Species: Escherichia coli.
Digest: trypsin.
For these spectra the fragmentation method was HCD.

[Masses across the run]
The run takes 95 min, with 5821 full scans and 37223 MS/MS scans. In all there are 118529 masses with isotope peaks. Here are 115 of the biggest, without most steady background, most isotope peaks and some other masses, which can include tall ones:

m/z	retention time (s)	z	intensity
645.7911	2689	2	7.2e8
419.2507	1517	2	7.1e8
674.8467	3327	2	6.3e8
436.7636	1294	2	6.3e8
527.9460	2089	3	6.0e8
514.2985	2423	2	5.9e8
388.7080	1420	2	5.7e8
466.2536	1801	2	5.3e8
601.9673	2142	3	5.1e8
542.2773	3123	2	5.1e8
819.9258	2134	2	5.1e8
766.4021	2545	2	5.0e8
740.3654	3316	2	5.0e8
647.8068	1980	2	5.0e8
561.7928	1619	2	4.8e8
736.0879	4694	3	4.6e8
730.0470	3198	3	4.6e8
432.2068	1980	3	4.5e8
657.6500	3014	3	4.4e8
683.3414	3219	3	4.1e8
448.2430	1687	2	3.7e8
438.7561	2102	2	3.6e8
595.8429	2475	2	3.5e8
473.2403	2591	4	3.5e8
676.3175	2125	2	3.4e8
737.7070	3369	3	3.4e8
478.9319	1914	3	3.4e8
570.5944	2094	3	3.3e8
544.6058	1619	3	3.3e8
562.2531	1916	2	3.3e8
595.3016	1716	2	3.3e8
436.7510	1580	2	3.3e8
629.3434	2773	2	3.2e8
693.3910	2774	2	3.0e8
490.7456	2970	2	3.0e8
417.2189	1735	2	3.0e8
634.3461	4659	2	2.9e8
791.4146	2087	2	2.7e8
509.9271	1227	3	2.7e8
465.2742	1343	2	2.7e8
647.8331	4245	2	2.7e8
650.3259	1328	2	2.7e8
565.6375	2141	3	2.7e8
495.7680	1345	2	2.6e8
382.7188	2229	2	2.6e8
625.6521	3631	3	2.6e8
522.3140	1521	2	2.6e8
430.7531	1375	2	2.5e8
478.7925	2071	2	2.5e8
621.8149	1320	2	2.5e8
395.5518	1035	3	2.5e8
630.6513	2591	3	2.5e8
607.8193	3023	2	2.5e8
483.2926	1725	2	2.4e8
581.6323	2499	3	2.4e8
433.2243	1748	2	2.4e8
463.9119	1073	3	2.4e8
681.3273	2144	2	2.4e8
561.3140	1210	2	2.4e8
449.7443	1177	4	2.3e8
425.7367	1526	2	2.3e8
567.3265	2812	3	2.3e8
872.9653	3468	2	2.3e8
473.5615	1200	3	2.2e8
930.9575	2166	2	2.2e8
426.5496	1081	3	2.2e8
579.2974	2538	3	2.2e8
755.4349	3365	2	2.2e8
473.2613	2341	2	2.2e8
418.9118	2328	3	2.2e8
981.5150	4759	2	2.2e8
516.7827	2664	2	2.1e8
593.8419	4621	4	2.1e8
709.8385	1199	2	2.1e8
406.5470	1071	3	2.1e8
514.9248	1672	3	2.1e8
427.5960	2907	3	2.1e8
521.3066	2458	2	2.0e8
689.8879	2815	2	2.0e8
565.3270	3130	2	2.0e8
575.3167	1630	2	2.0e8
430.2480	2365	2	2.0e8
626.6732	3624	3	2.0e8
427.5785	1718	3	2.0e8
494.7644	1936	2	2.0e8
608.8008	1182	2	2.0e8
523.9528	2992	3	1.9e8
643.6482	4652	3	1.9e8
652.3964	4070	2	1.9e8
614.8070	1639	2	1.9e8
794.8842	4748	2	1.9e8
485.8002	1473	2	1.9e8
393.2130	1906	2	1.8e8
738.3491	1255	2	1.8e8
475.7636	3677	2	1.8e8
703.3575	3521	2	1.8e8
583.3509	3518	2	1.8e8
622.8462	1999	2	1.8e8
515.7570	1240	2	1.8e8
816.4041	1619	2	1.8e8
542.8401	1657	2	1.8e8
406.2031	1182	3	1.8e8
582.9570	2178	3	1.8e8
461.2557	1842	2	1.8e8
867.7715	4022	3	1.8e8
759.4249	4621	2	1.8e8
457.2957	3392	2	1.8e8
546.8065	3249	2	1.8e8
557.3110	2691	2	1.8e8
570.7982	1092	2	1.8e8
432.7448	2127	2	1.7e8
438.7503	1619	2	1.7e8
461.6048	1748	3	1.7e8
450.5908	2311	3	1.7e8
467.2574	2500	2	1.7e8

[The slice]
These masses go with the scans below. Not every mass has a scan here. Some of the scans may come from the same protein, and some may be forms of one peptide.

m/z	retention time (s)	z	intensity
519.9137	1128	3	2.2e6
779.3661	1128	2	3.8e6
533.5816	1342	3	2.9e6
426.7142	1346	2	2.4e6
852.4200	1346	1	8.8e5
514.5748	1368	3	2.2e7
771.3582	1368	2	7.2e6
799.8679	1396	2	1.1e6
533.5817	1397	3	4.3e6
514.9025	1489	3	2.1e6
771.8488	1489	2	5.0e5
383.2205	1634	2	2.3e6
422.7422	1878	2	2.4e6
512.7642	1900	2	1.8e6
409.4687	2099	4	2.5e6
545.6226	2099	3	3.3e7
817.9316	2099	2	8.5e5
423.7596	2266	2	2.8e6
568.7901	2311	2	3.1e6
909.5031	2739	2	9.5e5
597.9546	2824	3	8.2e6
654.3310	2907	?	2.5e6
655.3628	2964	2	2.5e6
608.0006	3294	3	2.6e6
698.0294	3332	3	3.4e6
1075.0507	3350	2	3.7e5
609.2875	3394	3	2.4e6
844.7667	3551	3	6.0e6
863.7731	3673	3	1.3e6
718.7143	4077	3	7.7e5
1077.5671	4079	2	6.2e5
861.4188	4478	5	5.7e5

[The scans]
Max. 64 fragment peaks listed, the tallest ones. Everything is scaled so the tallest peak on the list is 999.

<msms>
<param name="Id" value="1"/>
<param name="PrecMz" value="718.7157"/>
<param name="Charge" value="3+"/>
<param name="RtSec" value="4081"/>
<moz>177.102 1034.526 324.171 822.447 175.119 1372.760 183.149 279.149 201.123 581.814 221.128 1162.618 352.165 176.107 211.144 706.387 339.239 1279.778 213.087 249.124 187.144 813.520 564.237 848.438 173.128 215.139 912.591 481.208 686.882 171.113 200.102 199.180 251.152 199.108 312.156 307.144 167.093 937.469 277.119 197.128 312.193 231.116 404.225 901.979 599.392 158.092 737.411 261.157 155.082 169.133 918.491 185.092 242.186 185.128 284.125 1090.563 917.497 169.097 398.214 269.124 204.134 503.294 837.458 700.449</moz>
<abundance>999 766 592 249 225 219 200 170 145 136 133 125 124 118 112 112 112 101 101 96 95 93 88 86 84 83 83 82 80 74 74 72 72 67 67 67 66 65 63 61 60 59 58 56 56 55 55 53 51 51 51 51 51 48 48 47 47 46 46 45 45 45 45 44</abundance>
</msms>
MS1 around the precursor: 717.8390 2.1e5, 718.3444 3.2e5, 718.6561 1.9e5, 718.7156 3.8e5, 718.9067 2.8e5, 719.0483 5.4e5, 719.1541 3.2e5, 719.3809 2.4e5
Labelled peaks:
177.10 a1
1034.53 y9
324.17 a2
822.45 y7
175.12 y1
1372.76 y12
183.15 PI-CO internal
201.12 TV internal
581.81 y10^2
221.13 TF-CO internal
1162.62 y10
352.17 b2
211.14 PI internal
339.24 PIK internal
213.09 PD internal
249.12 TF internal
173.13 TV-CO internal
481.21 b3
686.88 y12^2
171.11 TP-CO internal
199.11 TP internal
937.47 y8
277.12 FE internal
312.19 TPI internal
404.23 y3
901.98 y16^2
158.09 y1-NH3
737.41 y13^2
185.09 PD-CO internal
242.19 IK internal
284.13 PDA internal
503.29 y4
837.46 y15^2
Best hit: [Carbamidomethyl]-FFETVTPIKPDATFVTQR
Est. probability: 65%

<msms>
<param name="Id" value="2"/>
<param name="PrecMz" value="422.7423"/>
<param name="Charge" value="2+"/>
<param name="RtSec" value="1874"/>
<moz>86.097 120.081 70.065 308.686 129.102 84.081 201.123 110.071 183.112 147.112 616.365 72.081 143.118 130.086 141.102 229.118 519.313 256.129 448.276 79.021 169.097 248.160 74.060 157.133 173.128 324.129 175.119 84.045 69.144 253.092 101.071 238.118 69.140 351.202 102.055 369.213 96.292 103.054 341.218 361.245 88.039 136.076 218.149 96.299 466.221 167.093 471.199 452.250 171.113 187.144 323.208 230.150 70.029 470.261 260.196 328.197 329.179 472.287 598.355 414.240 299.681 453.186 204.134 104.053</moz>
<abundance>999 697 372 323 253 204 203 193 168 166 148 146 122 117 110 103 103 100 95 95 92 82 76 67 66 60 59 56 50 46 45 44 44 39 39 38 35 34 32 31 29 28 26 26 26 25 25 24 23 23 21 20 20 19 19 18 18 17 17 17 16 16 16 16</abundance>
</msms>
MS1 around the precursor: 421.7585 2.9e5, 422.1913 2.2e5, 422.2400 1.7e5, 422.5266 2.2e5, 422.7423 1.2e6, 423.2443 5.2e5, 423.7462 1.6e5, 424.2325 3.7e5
Labelled peaks:
86.10 Imm-L/I
70.07 Imm-P
308.69 y6^2
129.10 y1-H2O
84.08 Imm-K-NH3
201.12 a2
147.11 y1
616.37 y6
130.09 y1-NH3
141.10 PA-CO internal
229.12 b2
519.31 y5
256.13 PAS internal
448.28 y4
169.10 PA internal
248.16 y2
74.06 Imm-T
238.12 PAS-H2O internal
369.21 PASL internal
361.25 y3
88.04 Imm-D
230.15 y2-H2O
470.26 PASLT internal
598.36 y6-H2O
299.68 y6-H2O^2
Best hit: LDPASLTK
Est. probability: 99%

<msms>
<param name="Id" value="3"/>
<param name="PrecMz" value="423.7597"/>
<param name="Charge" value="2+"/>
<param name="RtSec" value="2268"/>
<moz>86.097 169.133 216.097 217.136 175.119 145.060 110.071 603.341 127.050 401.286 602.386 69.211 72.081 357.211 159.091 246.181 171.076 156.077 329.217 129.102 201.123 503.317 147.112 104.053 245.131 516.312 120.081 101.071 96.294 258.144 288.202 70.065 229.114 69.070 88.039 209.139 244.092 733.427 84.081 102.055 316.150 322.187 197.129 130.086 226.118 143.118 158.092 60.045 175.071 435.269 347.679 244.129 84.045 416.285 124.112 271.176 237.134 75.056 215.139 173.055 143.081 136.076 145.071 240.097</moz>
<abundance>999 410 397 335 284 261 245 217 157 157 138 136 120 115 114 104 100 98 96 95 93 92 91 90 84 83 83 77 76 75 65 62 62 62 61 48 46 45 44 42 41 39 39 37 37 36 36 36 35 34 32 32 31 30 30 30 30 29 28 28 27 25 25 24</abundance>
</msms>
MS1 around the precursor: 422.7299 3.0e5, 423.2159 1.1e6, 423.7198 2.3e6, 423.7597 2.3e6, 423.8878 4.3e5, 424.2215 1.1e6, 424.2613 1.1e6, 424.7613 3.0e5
Labelled peaks:
86.10 Imm-L/I
217.14 a2
602.39 y6
72.08 Imm-V
357.21 VSGL internal
246.18 y2
129.10 y1-H2O
503.32 y5
147.11 y1
104.05 Imm-M
245.13 b2
258.14 SGL internal
733.43 y7
84.08 Imm-K-NH3
130.09 y1-NH3
226.12 VSG-H2O internal
60.05 Imm-S
244.13 VSG internal
416.29 y4
Best hit: IMVSGLVK
Est. probability: 99%

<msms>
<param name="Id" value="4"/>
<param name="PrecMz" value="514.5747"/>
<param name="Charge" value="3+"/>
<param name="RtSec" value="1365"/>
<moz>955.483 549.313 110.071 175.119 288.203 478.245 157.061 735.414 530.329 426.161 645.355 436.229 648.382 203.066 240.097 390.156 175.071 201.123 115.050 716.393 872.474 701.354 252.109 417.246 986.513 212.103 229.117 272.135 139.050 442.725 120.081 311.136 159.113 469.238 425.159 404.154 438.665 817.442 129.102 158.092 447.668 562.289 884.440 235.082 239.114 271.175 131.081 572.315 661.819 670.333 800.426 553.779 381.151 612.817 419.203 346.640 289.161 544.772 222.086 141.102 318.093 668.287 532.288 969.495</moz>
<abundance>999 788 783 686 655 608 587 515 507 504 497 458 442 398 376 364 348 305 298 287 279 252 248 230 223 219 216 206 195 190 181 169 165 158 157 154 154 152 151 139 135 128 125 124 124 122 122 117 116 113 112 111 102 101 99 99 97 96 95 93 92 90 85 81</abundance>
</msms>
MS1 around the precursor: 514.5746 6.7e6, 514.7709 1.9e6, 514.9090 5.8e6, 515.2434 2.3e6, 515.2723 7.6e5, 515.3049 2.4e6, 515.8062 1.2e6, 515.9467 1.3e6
Labelled peaks:
549.31 y4
110.07 Imm-H
175.12 y1
735.41 y6
436.23 y3
648.38 y5
203.07 b2
175.07 a2
872.47 y7
252.11 HN internal
986.51 y8
272.14 y2-NH3
120.08 Imm-F
404.15 b7^2
438.67 b8-H2O^2
158.09 y1-NH3
447.67 b8^2
562.29 y9^2
239.11 TH internal
661.82 y11-NH3^2
670.33 y11^2
553.78 y9-NH3^2
612.82 y10^2
419.20 y3-NH3
289.16 y2
318.09 b3
532.29 y4-NH3
969.50 y8-NH3
Best hit: SDDTHNHSVLFNR
Est. probability: 99%

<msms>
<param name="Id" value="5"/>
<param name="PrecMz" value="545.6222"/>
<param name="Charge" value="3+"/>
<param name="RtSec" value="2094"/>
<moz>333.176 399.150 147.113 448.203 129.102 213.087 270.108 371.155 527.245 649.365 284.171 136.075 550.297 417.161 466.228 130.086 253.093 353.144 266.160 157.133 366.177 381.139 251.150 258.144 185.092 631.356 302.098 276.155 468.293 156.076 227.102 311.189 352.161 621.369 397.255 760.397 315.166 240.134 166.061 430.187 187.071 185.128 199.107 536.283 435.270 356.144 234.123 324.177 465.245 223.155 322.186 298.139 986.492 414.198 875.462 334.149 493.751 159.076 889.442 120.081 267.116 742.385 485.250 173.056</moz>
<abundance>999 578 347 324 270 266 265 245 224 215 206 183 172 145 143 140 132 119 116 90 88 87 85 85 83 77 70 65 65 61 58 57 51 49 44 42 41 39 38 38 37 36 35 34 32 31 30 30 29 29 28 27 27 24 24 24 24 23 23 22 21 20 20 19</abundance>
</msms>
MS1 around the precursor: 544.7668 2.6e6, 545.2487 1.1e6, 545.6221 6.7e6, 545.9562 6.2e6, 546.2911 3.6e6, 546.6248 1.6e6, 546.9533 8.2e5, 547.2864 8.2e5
Labelled peaks:
147.11 y1
129.10 y1-H2O
649.37 b6
284.17 y2
136.08 Imm-Y
550.30 b5
130.09 y1-NH3
266.16 y2-H2O
157.13 a2
366.18 IHD internal
631.36 y5
468.29 y4
352.16 HDV internal
621.37 a6
397.26 y3
760.40 y6
185.13 b2
435.27 b4
356.14 PEE internal
465.25 IHDV internal
322.19 AIH internal
986.49 y8
875.46 b8
493.75 y8^2
889.44 y7
742.39 y6-H2O
485.25 YAIH internal
Best hit: ALIHDVPEEYAIHK
Est. probability: 99%

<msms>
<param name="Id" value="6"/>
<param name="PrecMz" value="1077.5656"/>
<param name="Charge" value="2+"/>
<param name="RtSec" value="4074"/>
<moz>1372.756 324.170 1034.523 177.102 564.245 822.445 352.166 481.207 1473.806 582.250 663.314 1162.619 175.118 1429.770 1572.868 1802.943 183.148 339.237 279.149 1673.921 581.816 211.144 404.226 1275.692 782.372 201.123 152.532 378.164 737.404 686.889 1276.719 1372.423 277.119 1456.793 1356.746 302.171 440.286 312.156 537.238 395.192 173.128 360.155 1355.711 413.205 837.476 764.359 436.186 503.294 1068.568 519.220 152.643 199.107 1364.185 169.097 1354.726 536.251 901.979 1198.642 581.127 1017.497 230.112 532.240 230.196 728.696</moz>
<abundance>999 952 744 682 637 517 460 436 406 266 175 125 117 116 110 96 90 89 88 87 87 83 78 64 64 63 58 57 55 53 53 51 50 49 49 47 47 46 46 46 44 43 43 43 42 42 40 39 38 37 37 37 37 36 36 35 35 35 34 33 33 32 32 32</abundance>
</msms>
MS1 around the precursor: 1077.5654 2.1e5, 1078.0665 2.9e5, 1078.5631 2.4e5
Labelled peaks:
1372.76 y12
324.17 a2
1034.52 y9
177.10 a1
564.25 b4-H2O
822.45 y7
352.17 b2
481.21 b3
1473.81 y13
582.25 b4
663.31 b5-H2O
1162.62 y10
175.12 y1
1572.87 y14
1802.94 y16
183.15 PI-CO internal
339.24 PIK internal
1673.92 y15
581.82 y10^2
211.14 PI internal
404.23 y3
1275.69 y11
782.37 b6
201.12 TV internal
378.16 FET internal
737.40 y13^2
686.89 y12^2
277.12 FE internal
1456.79 y13-NH3
302.17 TVT internal
440.29 TPIK internal
173.13 TV-CO internal
360.16 FET-H2O internal
1355.71 y12-NH3
764.36 b6-H2O
503.29 y4
1068.57 parent-H2O^2
199.11 TP internal
901.98 y16^2
1017.50 y9-NH3
230.11 TQ internal
532.24 PDATF internal
Best hit: [Carbamidomethyl]-FFETVTPIKPDATFVTQR
Est. probability: 70%

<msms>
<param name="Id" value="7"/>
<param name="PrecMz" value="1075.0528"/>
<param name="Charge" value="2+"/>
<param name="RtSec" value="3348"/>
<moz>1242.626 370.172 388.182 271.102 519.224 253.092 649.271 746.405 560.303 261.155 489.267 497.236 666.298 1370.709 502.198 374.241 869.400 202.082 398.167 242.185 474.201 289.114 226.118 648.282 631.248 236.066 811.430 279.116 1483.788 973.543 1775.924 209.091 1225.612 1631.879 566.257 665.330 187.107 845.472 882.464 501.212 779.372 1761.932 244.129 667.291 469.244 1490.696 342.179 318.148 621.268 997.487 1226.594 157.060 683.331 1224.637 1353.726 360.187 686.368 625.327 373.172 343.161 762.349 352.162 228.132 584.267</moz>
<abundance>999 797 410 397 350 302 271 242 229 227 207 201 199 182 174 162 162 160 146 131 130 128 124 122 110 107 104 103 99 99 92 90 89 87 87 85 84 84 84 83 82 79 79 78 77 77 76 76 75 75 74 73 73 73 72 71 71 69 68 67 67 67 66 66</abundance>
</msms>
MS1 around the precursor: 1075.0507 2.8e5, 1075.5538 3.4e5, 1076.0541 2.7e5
Labelled peaks:
1242.63 y12
370.17 b4-H2O
388.18 b4
271.10 b3-H2O
519.22 b5
746.41 y7
560.30 y5
261.16 y2
489.27 y4
497.24 PGDQV internal
666.30 b6
1370.71 y13
374.24 y3
202.08 b2
398.17 PGDQ internal
242.19 LK internal
289.11 b3
648.28 b6-H2O
279.12 MF internal
973.54 y9
1225.61 y12-NH3
187.11 SV internal
845.47 y8
501.21 b5-H2O
779.37 b7
1761.93 y16
244.13 y2-NH3
318.15 SVM internal
1224.64 y12-H2O
360.19 a4
373.17 SVAD internal
343.16 DQV internal
228.13 QV internal
584.27 PGDQVS internal
Best hit: [Carbamidomethyl]-GSSVMFLKPGDQVSVADLNK
Est. probability: 75%

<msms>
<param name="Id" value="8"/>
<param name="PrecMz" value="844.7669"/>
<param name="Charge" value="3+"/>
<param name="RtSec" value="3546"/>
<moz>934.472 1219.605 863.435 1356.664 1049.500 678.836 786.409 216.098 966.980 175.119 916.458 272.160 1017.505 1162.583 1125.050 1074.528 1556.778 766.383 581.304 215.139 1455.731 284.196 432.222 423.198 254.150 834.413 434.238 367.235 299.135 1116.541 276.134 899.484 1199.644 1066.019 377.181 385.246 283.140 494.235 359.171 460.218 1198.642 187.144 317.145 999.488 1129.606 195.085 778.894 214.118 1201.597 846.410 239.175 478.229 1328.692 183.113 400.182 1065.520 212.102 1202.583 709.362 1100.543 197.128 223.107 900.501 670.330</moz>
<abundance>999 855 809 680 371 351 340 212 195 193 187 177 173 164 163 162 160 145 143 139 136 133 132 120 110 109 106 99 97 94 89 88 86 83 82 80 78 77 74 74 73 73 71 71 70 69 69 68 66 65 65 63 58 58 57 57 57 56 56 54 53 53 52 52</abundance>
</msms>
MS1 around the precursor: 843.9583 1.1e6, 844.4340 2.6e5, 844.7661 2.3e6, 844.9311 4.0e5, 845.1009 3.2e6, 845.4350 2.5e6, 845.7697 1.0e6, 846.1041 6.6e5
Labelled peaks:
934.47 y9
1219.61 y12
863.44 y8
1356.66 y13
1049.50 y10
678.84 y13^2
216.10 TN internal
966.98 y18^2
175.12 y1
916.46 y17^2
272.16 GLT internal
1017.51 y19^2
1162.58 y11
1125.05 y21^2
1074.53 y20^2
1556.78 y15
766.38 y7
581.30 y5
215.14 LT internal
1455.73 y14
284.20 b3
432.22 y8^2
423.20 HGLD internal
254.15 GLT-H2O internal
834.41 y16-NH3^2
434.24 y4
367.24 b4-H2O
299.14 TNT-H2O internal
1116.54 y21-NH3^2
276.13 FQ internal
1066.02 y20-NH3^2
377.18 TFQ internal
385.25 b4
283.14 PGQ internal
359.17 TFQ-H2O internal
187.14 LT-CO internal
317.15 TNT internal
195.09 HG internal
778.89 y15^2
1201.60 y12-H2O
846.41 y8-NH3
478.23 TTFQ internal
1065.52 y20-H2O^2
1202.58 y12-NH3
709.36 y6
197.13 LT-H2O internal
Best hit: LGLTNTTFQTVHGLDAPGQFSTAR
Est. probability: 99%

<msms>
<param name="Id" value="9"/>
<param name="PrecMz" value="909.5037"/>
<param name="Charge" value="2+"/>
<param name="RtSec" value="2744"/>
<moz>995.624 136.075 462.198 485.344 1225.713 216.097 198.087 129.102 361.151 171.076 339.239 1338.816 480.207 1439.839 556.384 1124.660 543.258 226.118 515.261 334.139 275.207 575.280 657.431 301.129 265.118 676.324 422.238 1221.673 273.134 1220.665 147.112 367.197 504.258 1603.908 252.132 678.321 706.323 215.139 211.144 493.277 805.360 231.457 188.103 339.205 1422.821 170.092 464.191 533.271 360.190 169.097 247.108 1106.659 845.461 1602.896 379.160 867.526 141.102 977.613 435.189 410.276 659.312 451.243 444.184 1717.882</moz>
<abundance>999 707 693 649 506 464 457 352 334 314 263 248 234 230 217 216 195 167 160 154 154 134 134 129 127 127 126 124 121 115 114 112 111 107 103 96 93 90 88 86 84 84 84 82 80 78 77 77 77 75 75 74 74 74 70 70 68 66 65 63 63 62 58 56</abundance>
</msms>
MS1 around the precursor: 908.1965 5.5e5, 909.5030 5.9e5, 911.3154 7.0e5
Labelled peaks:
995.62 y9
136.08 Imm-Y
462.20 b4-H2O
485.34 y4
1225.71 y11
216.10 b2
198.09 b2-H2O
129.10 y1-H2O
361.15 b3-H2O
339.24 PLK internal
1338.82 y12
480.21 b4
1439.84 y13
556.38 y5
1124.66 y10
226.12 PQ internal
275.21 y2
575.28 b5-H2O
657.43 y6
265.12 YT internal
676.32 b6-H2O
147.11 y1
1603.91 y14 13C
215.14 TL internal
211.14 PL internal
805.36 b7-H2O
188.10 a2
1422.82 y13-NH3
169.10 AP internal
247.11 YT-H2O internal
1106.66 y10-H2O
845.46 y15^2
1602.90 y14
379.16 b3
141.10 AP-CO internal
977.61 y9-H2O
410.28 APLK internal
Best hit: [Carbamidomethyl]-ASYTLTEPQLTAPLKK
Est. probability: 90%

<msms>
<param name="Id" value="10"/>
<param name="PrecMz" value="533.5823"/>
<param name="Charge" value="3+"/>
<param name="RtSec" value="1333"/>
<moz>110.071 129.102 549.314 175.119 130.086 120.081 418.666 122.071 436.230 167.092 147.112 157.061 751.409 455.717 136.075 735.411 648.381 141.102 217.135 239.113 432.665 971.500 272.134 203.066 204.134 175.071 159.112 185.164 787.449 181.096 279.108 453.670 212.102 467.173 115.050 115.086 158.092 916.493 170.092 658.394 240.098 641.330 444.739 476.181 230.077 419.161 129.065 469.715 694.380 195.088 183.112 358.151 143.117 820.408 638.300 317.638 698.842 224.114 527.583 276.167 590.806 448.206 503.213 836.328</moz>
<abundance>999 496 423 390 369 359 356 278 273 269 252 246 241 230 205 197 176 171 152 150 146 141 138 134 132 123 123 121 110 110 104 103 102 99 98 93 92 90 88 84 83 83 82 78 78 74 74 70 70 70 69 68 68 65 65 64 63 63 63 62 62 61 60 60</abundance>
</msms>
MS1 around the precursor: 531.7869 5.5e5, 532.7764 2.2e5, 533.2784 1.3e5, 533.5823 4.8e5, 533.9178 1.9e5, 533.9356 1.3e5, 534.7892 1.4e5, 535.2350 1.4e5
Labelled peaks:
110.07 Imm-H
549.31 y4
175.12 y1
120.08 Imm-F
436.23 y3
735.41 y6
648.38 y5
432.67 b7^2
272.13 y2-NH3
203.07 b2
175.07 a2
467.17 b8-H2O^2
158.09 y1-NH3
641.33 y10^2
476.18 b8^2
698.84 y11^2
527.58 parent-H2O^3
590.81 y9^2
Best hit: SDDTHNH[Carbamidomethyl]SVLFNR
Est. probability: 40%
Also possible: SDDTH[Carbamidomethyl]NHSVLFNR (35%)
Positional isomers that this scan does not fully resolve.

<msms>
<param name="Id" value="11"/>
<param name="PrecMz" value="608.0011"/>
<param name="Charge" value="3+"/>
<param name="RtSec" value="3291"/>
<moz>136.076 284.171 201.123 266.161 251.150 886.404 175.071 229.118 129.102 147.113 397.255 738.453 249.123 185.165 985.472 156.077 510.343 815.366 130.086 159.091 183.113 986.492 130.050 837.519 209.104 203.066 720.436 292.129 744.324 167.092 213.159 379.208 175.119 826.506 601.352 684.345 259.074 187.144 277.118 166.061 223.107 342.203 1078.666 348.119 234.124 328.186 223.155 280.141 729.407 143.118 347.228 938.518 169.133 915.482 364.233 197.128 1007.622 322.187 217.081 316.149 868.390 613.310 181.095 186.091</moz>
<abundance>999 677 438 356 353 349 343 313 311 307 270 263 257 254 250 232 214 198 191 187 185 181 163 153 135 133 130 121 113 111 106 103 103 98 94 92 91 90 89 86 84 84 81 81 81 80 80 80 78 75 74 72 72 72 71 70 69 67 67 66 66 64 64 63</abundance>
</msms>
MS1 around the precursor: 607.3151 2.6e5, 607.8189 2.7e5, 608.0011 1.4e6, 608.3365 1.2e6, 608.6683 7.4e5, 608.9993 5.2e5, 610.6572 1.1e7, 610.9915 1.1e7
Labelled peaks:
136.08 Imm-Y
284.17 y2
201.12 VE-CO internal
266.16 y2-H2O
251.15 LH internal
886.40 b8
175.07 a2
229.12 VE internal
129.10 y1-H2O
147.11 y1
397.26 y3
738.45 y6
185.17 VI-CO internal
985.47 b9
510.34 y4
815.37 b7
130.09 y1-NH3
837.52 y7
209.10 HA internal
203.07 b2
720.44 y6-H2O
292.13 YQ internal
744.32 b6
213.16 VI internal
379.21 QLH internal
342.20 EVI internal
1078.67 y10
348.12 b3-H2O
328.19 VVE internal
223.16 LH-CO internal
280.14 HAA internal
364.23 IIH internal
1007.62 y9
322.19 LHA internal
868.39 b8-H2O
Best hit: DSYQLHAAVVEVIIHK
Est. probability: 99%

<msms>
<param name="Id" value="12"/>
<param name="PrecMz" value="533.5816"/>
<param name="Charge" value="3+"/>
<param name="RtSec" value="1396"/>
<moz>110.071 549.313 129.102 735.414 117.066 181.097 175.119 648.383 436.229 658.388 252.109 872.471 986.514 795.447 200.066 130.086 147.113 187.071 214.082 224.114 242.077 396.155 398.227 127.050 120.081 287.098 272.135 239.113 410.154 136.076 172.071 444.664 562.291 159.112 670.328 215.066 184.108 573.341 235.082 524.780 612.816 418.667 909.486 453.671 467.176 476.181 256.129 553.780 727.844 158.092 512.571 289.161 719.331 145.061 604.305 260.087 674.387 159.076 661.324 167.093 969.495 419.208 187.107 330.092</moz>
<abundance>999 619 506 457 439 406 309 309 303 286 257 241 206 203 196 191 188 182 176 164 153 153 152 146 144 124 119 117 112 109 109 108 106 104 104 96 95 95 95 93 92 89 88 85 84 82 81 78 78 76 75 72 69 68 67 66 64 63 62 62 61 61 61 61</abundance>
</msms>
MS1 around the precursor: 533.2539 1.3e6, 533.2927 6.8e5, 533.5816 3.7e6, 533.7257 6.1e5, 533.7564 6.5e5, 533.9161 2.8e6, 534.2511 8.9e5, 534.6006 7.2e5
Compared with scan 4, the neutral mass is about 57.02 Da heavier. Shared peaks include scan 4's y4, y5, y6, y7, y8, y9^2, y10^2 and y11^2. Moved by the same mass, divided by the ion's charge: scan 4's b2 to 260.09, b8^2 to 476.18.
Labelled peaks:
110.07 Imm-H
549.31 y4
735.41 y6
117.07 a1
175.12 y1
648.38 y5
436.23 y3
252.11 HN internal
872.47 y7
986.51 y8
224.11 HN-CO internal
242.08 b2-H2O
120.08 Imm-F
272.14 y2-NH3
239.11 TH internal
562.29 y9^2
159.11 SV-CO internal
670.33 y11^2
612.82 y10^2
467.18 b8-H2O^2
476.18 b8^2
553.78 y9-NH3^2
727.84 y12^2
158.09 y1-NH3
289.16 y2
719.33 y12-NH3^2
145.06 b1
604.31 y10-NH3^2
260.09 b2
661.32 y11-H2O^2
969.50 y8-NH3
419.21 y3-NH3
187.11 SV internal
Best hit: [Carbamidomethyl]-SDDTHNHSVLFNR
Est. probability: 85%

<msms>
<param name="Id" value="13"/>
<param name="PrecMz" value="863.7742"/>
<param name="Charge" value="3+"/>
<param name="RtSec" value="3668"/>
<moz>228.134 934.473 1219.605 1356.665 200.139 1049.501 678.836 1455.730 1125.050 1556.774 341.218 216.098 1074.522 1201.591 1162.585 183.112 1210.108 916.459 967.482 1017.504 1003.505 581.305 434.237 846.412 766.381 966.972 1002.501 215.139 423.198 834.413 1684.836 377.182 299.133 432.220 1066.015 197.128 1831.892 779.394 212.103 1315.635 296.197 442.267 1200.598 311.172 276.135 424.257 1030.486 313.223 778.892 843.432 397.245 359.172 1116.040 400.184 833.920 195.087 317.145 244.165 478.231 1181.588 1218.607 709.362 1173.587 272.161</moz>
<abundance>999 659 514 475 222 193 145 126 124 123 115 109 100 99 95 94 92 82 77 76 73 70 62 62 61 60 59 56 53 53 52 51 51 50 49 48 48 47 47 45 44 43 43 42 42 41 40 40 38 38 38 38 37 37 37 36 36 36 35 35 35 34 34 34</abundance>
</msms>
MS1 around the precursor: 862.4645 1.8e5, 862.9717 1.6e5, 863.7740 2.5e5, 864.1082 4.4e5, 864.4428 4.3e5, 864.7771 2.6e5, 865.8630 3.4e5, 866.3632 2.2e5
Against scan 8, this peptide measures about 57.02 Da heavier. The peaks in common include that scan's y14, y15, y15^2, y17^2, y18^2, y19^2, y20^2 and y21^2. Shifted by that mass: scan 8's b3 to 341.22, b4 to 442.27.
Labelled peaks:
228.13 b2
934.47 y9
1219.61 y12
1356.67 y13
200.14 a2
1049.50 y10
678.84 y13^2
1455.73 y14
1125.05 y21^2
1556.77 y15
341.22 b3
216.10 TN internal
1074.52 y20^2
1201.59 y12-H2O
1162.59 y11
1210.11 y23^2
916.46 y17^2
967.48 y18^2 13C
1017.50 y19^2
581.31 y5
434.24 y4
846.41 y8-NH3
766.38 y7
966.97 y18^2
215.14 LT internal
423.20 HGLD internal
834.41 y16-NH3^2
1684.84 y16
377.18 TFQ internal
299.13 TNT-H2O internal
432.22 y8^2
1066.02 y20-NH3^2
197.13 LT-H2O internal
1831.89 y17
779.39 y15^2 13C
442.27 b4
276.14 FQ internal
424.26 b4-H2O
313.22 a3
778.89 y15^2
359.17 TFQ-H2O internal
1116.04 y21-H2O^2
833.92 y16-H2O^2
195.09 HG internal
317.15 TNT internal
478.23 TTFQ internal
1181.59 y22^2
709.36 y6
272.16 GLT internal
Best hit: [Carbamidomethyl]-LGLTNTTFQTVHGLDAPGQFSTAR
Est. probability: 85%

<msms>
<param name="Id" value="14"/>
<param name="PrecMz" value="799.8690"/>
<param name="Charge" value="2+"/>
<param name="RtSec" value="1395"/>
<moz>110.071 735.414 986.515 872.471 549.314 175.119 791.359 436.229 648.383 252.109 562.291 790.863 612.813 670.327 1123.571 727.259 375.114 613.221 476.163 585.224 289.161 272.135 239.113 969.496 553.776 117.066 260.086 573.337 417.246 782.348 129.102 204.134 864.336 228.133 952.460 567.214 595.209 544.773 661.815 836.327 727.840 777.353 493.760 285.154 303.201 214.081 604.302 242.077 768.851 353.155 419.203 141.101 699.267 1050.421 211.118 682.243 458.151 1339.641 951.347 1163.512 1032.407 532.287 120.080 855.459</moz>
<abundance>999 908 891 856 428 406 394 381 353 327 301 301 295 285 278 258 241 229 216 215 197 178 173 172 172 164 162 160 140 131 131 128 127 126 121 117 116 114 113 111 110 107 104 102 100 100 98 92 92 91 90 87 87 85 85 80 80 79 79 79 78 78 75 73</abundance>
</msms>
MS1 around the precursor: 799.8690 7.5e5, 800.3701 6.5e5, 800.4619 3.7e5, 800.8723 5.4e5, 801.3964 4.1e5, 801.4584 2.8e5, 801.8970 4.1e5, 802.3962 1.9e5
The same neutral mass as scan 12, in a different charge state and at about the same time. Recurring here: scan 12's y5, y6, y7, y8, y9^2, y10^2, y11^2 and y12^2.
Labelled peaks:
110.07 Imm-H
735.41 y6
986.52 y8
872.47 y7
549.31 y4
175.12 y1
791.36 parent-NH3^2
436.23 y3
648.38 y5
252.11 HN internal
562.29 y9^2
790.86 parent-H2O^2
612.81 y10^2
670.33 y11^2
1123.57 y9
727.26 b6
375.11 b3
613.22 b5
476.16 b4
585.22 a5
289.16 y2
272.14 y2-NH3
239.11 TH internal
969.50 y8-NH3
553.78 y9-NH3^2
117.07 a1
260.09 b2
595.21 b5-H2O
661.82 y11-NH3^2
727.84 y12^2
493.76 y8^2
604.30 y10-NH3^2
242.08 b2-H2O
353.16 THN internal
419.20 y3-NH3
699.27 a6
1050.42 b9
211.12 TH-CO internal
458.15 b4-H2O
1339.64 y11
951.35 b8
1163.51 b10
1032.41 b9-H2O
532.29 y4-NH3
120.08 Imm-F
Best hit: [Carbamidomethyl]-SDDTHNHSVLFNR
Est. probability: 90%

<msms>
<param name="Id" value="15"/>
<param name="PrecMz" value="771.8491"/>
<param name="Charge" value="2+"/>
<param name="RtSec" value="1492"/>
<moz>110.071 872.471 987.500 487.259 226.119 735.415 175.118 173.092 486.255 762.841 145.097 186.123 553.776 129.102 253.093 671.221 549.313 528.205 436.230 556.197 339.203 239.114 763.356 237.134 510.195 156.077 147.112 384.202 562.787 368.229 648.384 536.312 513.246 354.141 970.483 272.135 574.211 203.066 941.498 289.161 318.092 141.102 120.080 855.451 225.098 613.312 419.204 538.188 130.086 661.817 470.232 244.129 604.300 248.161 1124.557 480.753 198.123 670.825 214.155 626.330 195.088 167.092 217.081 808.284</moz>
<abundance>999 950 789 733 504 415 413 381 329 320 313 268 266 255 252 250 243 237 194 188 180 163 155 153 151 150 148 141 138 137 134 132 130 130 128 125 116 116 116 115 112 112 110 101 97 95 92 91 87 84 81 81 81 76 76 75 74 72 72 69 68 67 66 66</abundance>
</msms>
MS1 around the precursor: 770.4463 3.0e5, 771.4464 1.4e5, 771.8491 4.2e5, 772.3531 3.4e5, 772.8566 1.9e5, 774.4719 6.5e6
Relative to scan 4, the neutral mass is about 0.98 Da heavier. Shared peaks include that scan's b3, y1, y2, y3, y4, y5, y6 and y7. Moved by the same mass, divided by the ion's charge: that scan's y8 to 987.50, y9^2 to 562.79, y10^2 to 613.31, y11^2 to 670.83.
Labelled peaks:
110.07 Imm-H
872.47 y7
987.50 y8
735.42 y6
175.12 y1
762.84 parent-H2O^2
553.78 y9-H2O^2
253.09 HN[Deamidated] internal
671.22 b6
549.31 y4
528.21 a5
436.23 y3
556.20 b5
239.11 TH internal
562.79 y9^2
648.38 y5
354.14 DTH internal
970.48 y8-NH3
272.14 y2-NH3
203.07 b2
289.16 y2
318.09 b3
120.08 Imm-F
855.45 y7-NH3
225.10 HS internal
613.31 y10^2
419.20 y3-NH3
538.19 b5-H2O
661.82 y11-H2O^2
604.30 y10-H2O^2
1124.56 y9
670.83 y11^2
217.08 DT internal
808.28 b7
Best hit: SDDTHN[Deamidated]HSVLFNR
Est. probability: 99%

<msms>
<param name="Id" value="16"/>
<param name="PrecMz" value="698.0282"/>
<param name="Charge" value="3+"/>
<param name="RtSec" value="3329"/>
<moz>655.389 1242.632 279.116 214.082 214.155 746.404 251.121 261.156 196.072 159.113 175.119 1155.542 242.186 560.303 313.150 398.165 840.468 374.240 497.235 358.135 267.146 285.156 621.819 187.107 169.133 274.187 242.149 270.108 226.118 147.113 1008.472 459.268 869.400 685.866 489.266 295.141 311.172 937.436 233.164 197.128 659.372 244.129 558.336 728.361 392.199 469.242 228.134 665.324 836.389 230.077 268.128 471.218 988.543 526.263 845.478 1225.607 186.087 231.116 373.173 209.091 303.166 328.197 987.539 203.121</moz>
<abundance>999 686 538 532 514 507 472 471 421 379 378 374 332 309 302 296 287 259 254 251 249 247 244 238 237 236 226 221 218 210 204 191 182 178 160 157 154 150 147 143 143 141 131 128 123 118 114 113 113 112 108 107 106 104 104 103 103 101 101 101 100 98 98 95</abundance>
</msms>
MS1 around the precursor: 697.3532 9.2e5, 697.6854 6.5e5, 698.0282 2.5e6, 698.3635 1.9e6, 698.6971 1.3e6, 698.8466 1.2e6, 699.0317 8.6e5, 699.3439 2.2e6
Labelled peaks:
1242.63 y12
214.08 b3-H2O
746.40 y7
261.16 y2
560.30 y5
313.15 b4-H2O
398.17 PGDQ internal
374.24 y3
497.24 PGDQV internal
621.82 y12^2
270.11 PGD internal
147.11 y1
685.87 y13^2
489.27 y4
659.37 y6
244.13 y2-NH3
392.20 MFL internal
665.32 b13-NH3^2
845.48 y8
1225.61 y12-NH3
373.17 SVAD internal
Best hit: GSSVMFLKPGDQVSVADLNK
Est. probability: 99%

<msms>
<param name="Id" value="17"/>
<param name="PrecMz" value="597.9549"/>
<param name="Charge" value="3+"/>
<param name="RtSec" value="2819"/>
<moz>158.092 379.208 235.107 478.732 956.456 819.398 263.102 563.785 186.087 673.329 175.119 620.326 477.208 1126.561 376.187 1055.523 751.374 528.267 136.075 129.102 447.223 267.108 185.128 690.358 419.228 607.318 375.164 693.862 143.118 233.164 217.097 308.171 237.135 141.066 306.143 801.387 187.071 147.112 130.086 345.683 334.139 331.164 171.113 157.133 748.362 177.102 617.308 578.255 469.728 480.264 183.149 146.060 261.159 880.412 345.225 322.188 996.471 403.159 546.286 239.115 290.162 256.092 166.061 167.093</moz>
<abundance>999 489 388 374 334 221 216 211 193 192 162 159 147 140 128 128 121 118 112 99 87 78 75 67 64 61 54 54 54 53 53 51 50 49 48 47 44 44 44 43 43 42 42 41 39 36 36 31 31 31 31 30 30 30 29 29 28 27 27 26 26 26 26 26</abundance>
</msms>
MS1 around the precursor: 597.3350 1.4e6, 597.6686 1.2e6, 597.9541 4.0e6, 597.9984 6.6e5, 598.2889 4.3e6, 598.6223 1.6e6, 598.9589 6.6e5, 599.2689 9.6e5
Labelled peaks: -
Best hit: not identified

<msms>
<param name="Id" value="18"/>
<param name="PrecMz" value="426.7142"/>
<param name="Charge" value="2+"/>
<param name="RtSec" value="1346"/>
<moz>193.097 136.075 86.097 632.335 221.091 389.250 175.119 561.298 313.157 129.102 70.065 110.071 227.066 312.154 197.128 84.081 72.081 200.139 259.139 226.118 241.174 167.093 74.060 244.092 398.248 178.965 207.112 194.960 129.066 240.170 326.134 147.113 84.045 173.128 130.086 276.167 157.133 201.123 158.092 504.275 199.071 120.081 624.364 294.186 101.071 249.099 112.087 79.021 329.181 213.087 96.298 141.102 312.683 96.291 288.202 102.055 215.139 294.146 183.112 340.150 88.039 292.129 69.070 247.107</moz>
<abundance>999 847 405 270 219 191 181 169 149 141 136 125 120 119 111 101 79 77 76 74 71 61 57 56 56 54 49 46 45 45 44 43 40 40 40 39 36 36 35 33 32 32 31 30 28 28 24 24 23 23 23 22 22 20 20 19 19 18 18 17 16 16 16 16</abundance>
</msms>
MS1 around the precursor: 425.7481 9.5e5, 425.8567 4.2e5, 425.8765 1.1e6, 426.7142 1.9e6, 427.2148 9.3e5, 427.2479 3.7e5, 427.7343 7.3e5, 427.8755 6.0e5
Labelled peaks:
193.10 a2
136.08 Imm-Y
86.10 Imm-L/I
632.34 y6
221.09 b2
389.25 y3
175.12 y1
561.30 y5
197.13 IT-H2O internal
259.14 y2-NH3
74.06 Imm-T
244.09 AGD internal
129.07 AG internal
276.17 y2
158.09 y1-NH3
504.28 y4
101.07 AG-CO internal
112.09 Imm-R-NH3
215.14 IT internal
88.04 Imm-D
292.13 b3
Best hit: GYAGDITR
Est. probability: 99%

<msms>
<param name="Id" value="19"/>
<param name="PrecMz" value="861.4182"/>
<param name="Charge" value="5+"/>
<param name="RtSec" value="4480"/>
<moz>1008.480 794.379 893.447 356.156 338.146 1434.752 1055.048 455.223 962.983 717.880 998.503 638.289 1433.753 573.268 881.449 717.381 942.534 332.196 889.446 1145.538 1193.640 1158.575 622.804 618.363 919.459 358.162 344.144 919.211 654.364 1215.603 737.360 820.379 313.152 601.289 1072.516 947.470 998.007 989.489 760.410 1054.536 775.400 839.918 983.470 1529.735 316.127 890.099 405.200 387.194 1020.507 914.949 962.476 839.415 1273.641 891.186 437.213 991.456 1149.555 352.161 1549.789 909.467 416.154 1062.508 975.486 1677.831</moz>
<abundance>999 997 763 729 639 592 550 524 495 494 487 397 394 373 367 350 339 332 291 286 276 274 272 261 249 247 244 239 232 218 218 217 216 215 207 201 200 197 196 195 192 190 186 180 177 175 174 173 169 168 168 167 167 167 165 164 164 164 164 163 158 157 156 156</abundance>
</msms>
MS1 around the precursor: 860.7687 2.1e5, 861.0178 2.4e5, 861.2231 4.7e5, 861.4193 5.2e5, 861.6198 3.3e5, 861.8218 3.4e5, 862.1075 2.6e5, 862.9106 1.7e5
Labelled peaks:
1008.48 y9
794.38 y7
893.45 y8
638.29 y5
573.27 y10^2
1145.54 y10
622.80 y11^2
358.16 DEL internal
344.14 VDE internal
737.36 y6
983.47 y17^2
1529.74 y14
914.95 y16^2
991.46 y9-NH3
352.16 DVH internal
Best hit: GDVDELIAQN[Deamidated]AHRPFFMHGLSHWLGLDVHDVGVYGQDR picked at isotope +1
Est. probability: 65%
Also possible: GDVDELIAQ[Deamidated]NAHRPFFMHGLSHWLGLDVHDVGVYGQDR picked at isotope +1 (15%); GDVDELIAQNAHRPFFMHGLSHWLGLDVHDVGVYGQDR picked at isotope +2 (10%)
The extra dalton could be deamidation or an isotope peak.

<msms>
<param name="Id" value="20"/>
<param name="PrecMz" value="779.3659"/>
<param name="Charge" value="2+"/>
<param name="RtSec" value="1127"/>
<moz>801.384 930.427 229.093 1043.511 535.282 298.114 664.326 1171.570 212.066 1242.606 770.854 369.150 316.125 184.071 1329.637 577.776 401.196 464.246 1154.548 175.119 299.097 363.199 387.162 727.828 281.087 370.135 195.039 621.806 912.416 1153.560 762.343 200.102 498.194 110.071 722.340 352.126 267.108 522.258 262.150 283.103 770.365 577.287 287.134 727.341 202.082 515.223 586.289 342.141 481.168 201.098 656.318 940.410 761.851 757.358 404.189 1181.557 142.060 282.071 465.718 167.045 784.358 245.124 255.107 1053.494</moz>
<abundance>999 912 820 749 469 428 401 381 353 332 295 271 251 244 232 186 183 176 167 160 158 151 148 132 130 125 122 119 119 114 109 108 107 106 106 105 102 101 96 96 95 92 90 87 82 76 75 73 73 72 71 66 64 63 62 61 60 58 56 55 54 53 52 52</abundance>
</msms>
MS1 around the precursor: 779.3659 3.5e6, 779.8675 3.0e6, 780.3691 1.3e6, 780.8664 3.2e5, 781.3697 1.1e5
Labelled peaks:
801.38 y7
930.43 y8
229.09 b2
1043.51 y9
535.28 y5
298.11 b3-H2O
664.33 y6
1171.57 y10
212.07 b2-NH3
1242.61 y11
770.85 parent-NH3^2
369.15 b4-H2O
316.13 b3
184.07 NS-H2O internal
1329.64 y12
577.78 y10-NH3^2
401.20 y7^2
464.25 y4
1154.55 y10-NH3
175.12 y1
299.10 b3-NH3
363.20 y3
387.16 b4
370.14 b4-NH3
621.81 y11^2
912.42 y8-H2O
1153.56 y10-H2O
200.10 AQ internal
498.19 b5-NH3
110.07 Imm-H
722.34 y13^2
267.11 EH internal
522.26 y9^2
262.15 y2
770.37 parent-H2O^2
577.29 y10-H2O^2
287.13 SAQ internal
202.08 NS internal
515.22 b5
586.29 y10^2
201.10 a2
656.32 y12-H2O^2
465.72 y8^2
784.36 y7-NH3
245.12 y2-NH3
Best hit: NNSAQLEHEATTSR
Est. probability: 99%

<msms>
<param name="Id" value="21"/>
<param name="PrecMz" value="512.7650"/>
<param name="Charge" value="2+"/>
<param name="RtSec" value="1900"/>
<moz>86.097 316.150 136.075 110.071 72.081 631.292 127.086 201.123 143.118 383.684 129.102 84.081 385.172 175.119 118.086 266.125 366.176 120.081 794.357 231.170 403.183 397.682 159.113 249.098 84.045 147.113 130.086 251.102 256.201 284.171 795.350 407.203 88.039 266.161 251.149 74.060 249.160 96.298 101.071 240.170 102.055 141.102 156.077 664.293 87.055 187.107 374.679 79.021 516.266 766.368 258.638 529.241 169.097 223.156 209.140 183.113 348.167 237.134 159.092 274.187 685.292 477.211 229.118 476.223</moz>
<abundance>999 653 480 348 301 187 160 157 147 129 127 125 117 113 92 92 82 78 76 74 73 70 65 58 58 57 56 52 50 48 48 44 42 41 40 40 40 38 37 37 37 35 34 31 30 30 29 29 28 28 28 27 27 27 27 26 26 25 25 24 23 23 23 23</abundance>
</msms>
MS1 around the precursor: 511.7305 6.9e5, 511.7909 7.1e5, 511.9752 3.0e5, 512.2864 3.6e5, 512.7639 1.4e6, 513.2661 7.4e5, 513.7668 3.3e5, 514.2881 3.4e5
Labelled peaks:
86.10 Imm-L/I
316.15 b5^2
136.08 Imm-Y
110.07 Imm-H
72.08 Imm-V
631.29 b5
201.12 ID-CO internal
385.17 b3-H2O
118.09 y1
266.13 b2
366.18 HID internal
794.36 b6
231.17 y2
403.18 b3
397.68 b6^2
249.10 b2-NH3
84.05 Imm-Q-NH3
88.04 Imm-D
251.15 HI internal
101.07 Imm-Q
516.27 b4
258.64 b4^2
529.24 HIDY internal
223.16 HI-CO internal
229.12 ID internal
Best hit: HQHIDYLV
Est. probability: 99%

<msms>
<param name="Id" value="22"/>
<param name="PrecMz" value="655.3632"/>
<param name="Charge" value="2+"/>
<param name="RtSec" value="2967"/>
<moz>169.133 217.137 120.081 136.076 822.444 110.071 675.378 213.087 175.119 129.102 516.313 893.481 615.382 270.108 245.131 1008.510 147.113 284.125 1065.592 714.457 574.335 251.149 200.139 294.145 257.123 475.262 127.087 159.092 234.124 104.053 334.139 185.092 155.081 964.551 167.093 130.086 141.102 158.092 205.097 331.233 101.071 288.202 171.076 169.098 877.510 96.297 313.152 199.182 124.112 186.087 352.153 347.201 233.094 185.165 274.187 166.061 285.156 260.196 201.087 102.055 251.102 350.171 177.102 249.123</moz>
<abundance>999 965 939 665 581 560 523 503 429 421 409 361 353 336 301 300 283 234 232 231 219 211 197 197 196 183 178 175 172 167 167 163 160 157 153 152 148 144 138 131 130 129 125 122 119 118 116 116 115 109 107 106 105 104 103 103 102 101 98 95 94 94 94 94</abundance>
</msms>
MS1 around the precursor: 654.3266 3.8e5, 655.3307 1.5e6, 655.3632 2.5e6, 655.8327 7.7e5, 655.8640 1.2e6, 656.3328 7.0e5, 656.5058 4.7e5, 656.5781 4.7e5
Labelled peaks:
217.14 a2
136.08 Imm-Y
129.10 y1-H2O
516.31 y5
615.38 y6
245.13 b2
147.11 y1
1065.59 y10
714.46 y7
257.12 GQA internal
104.05 Imm-M
334.14 TSY-H2O internal
964.55 y9
130.09 y1-NH3
331.23 y3
101.07 Imm-Q
877.51 y8
352.15 TSY internal
285.16 VGQ internal
260.20 y2
350.17 SYV internal
Best hit: IMTSYVVGQALK
Est. probability: 99%
Likely also present: FGPDAFTVQATR (2+), giving y1 175.12, b2 205.10, y3 347.20, y4 475.26, y6 675.38, y7 822.44, y8 893.48, y9 1008.51

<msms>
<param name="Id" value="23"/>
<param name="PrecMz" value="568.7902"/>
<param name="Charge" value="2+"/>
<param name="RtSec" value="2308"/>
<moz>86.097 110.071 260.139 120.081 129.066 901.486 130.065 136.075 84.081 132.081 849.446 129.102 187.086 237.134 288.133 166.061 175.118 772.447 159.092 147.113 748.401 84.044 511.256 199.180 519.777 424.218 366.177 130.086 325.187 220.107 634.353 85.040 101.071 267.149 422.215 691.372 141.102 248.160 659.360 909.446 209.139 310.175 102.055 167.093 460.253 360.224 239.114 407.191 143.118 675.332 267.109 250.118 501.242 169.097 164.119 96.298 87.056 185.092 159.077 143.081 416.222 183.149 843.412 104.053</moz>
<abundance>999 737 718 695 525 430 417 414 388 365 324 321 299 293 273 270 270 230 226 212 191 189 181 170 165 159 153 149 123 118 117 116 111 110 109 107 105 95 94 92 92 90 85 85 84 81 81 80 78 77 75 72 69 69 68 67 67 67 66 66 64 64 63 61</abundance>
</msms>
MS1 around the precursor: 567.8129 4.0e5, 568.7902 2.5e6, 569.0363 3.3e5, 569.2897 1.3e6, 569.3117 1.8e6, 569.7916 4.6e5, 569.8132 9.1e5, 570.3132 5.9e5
Labelled peaks:
86.10 Imm-L/I
260.14 a2
136.08 Imm-Y
84.08 Imm-K-NH3
849.45 y8
129.10 y1-H2O
288.13 b2
159.09 Imm-W
147.11 y1
748.40 y7
424.22 y3
130.09 y1-NH3
325.19 PLN internal
634.35 y5
691.37 y6
310.18 y2
407.19 y3-NH3
87.06 Imm-N
416.22 y8-H2O^2
Best hit: TWTGGPLNYK
Est. probability: 99%
Likely also present: VHELANWLR (2+), giving y1 175.12, b2 237.13, b3 366.18, y5 659.36, y6 772.45, y7 901.49

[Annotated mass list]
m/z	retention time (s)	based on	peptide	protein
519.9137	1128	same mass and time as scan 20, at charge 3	NNSAQLEHEATTSR	sufB
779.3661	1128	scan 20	NNSAQLEHEATTSR	sufB
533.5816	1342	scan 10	SDDTHNH[Carbamidomethyl]SVLFNR (only a guess)	pepP, if the peptide is right
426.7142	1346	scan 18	GYAGDITR	pepP
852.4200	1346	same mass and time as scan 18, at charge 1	GYAGDITR	pepP
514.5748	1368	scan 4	SDDTHNHSVLFNR	pepP
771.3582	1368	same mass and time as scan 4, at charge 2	SDDTHNHSVLFNR	pepP
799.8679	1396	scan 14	[Carbamidomethyl]-SDDTHNHSVLFNR	pepP
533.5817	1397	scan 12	[Carbamidomethyl]-SDDTHNHSVLFNR	pepP
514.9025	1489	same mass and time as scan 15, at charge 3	SDDTHN[Deamidated]HSVLFNR	pepP
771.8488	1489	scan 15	SDDTHN[Deamidated]HSVLFNR	pepP
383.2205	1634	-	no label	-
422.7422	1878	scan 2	LDPASLTK	dacC
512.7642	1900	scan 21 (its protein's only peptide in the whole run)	HQHIDYLV	dctR (rests on one peptide)
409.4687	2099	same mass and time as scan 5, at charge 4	ALIHDVPEEYAIHK	dacC
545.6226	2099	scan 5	ALIHDVPEEYAIHK	dacC
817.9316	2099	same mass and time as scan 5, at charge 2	ALIHDVPEEYAIHK	dacC
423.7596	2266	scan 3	IMVSGLVK	pepP
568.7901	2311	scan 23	TWTGGPLNYK	sufB
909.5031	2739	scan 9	[Carbamidomethyl]-ASYTLTEPQLTAPLKK	dacC
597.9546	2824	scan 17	no label	-
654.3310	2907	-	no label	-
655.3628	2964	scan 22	IMTSYVVGQALK	dacC
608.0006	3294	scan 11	DSYQLHAAVVEVIIHK	sufB
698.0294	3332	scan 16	GSSVMFLKPGDQVSVADLNK	dacC
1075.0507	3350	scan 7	[Carbamidomethyl]-GSSVMFLKPGDQVSVADLNK (uncertain)	dacC, if the peptide is right
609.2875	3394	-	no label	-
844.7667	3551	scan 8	LGLTNTTFQTVHGLDAPGQFSTAR	dacC
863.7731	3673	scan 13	[Carbamidomethyl]-LGLTNTTFQTVHGLDAPGQFSTAR	dacC
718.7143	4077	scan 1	[Carbamidomethyl]-FFETVTPIKPDATFVTQR (uncertain)	dacC, if the peptide is right
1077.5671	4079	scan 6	[Carbamidomethyl]-FFETVTPIKPDATFVTQR (uncertain)	dacC, if the peptide is right
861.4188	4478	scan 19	GDVDELIAQN[Deamidated]AHRPFFMHGLSHWLGLDVHDVGVYGQDR picked at isotope +1 (uncertain)	pepP

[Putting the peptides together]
- Scans 2, 5, 8, 9, 13, 16 and 22: 6 peptides of D-alanyl-D-alanine carboxypeptidase DacC (dacC, P08506). These scans cover residues 62-81, 107-126, 162-185, 193-206 and 332-347 of its 400 residues. Scans 1, 6 and 7 may belong here too.
- Scans 3, 4, 12, 14, 15, 18 and 19: 4 peptides of Xaa-Pro aminopeptidase (pepP, P15034). These scans cover residues 68-80, 268-275, 321-328 and 334-371 of its 441 residues. Scan 10 may belong here too.
- Scans 11, 20 and 23: 3 peptides of Iron-sulfur cluster assembly protein SufB (sufB, P77522). These scans cover residues 13-22, 260-275 and 426-439 of its 495 residues.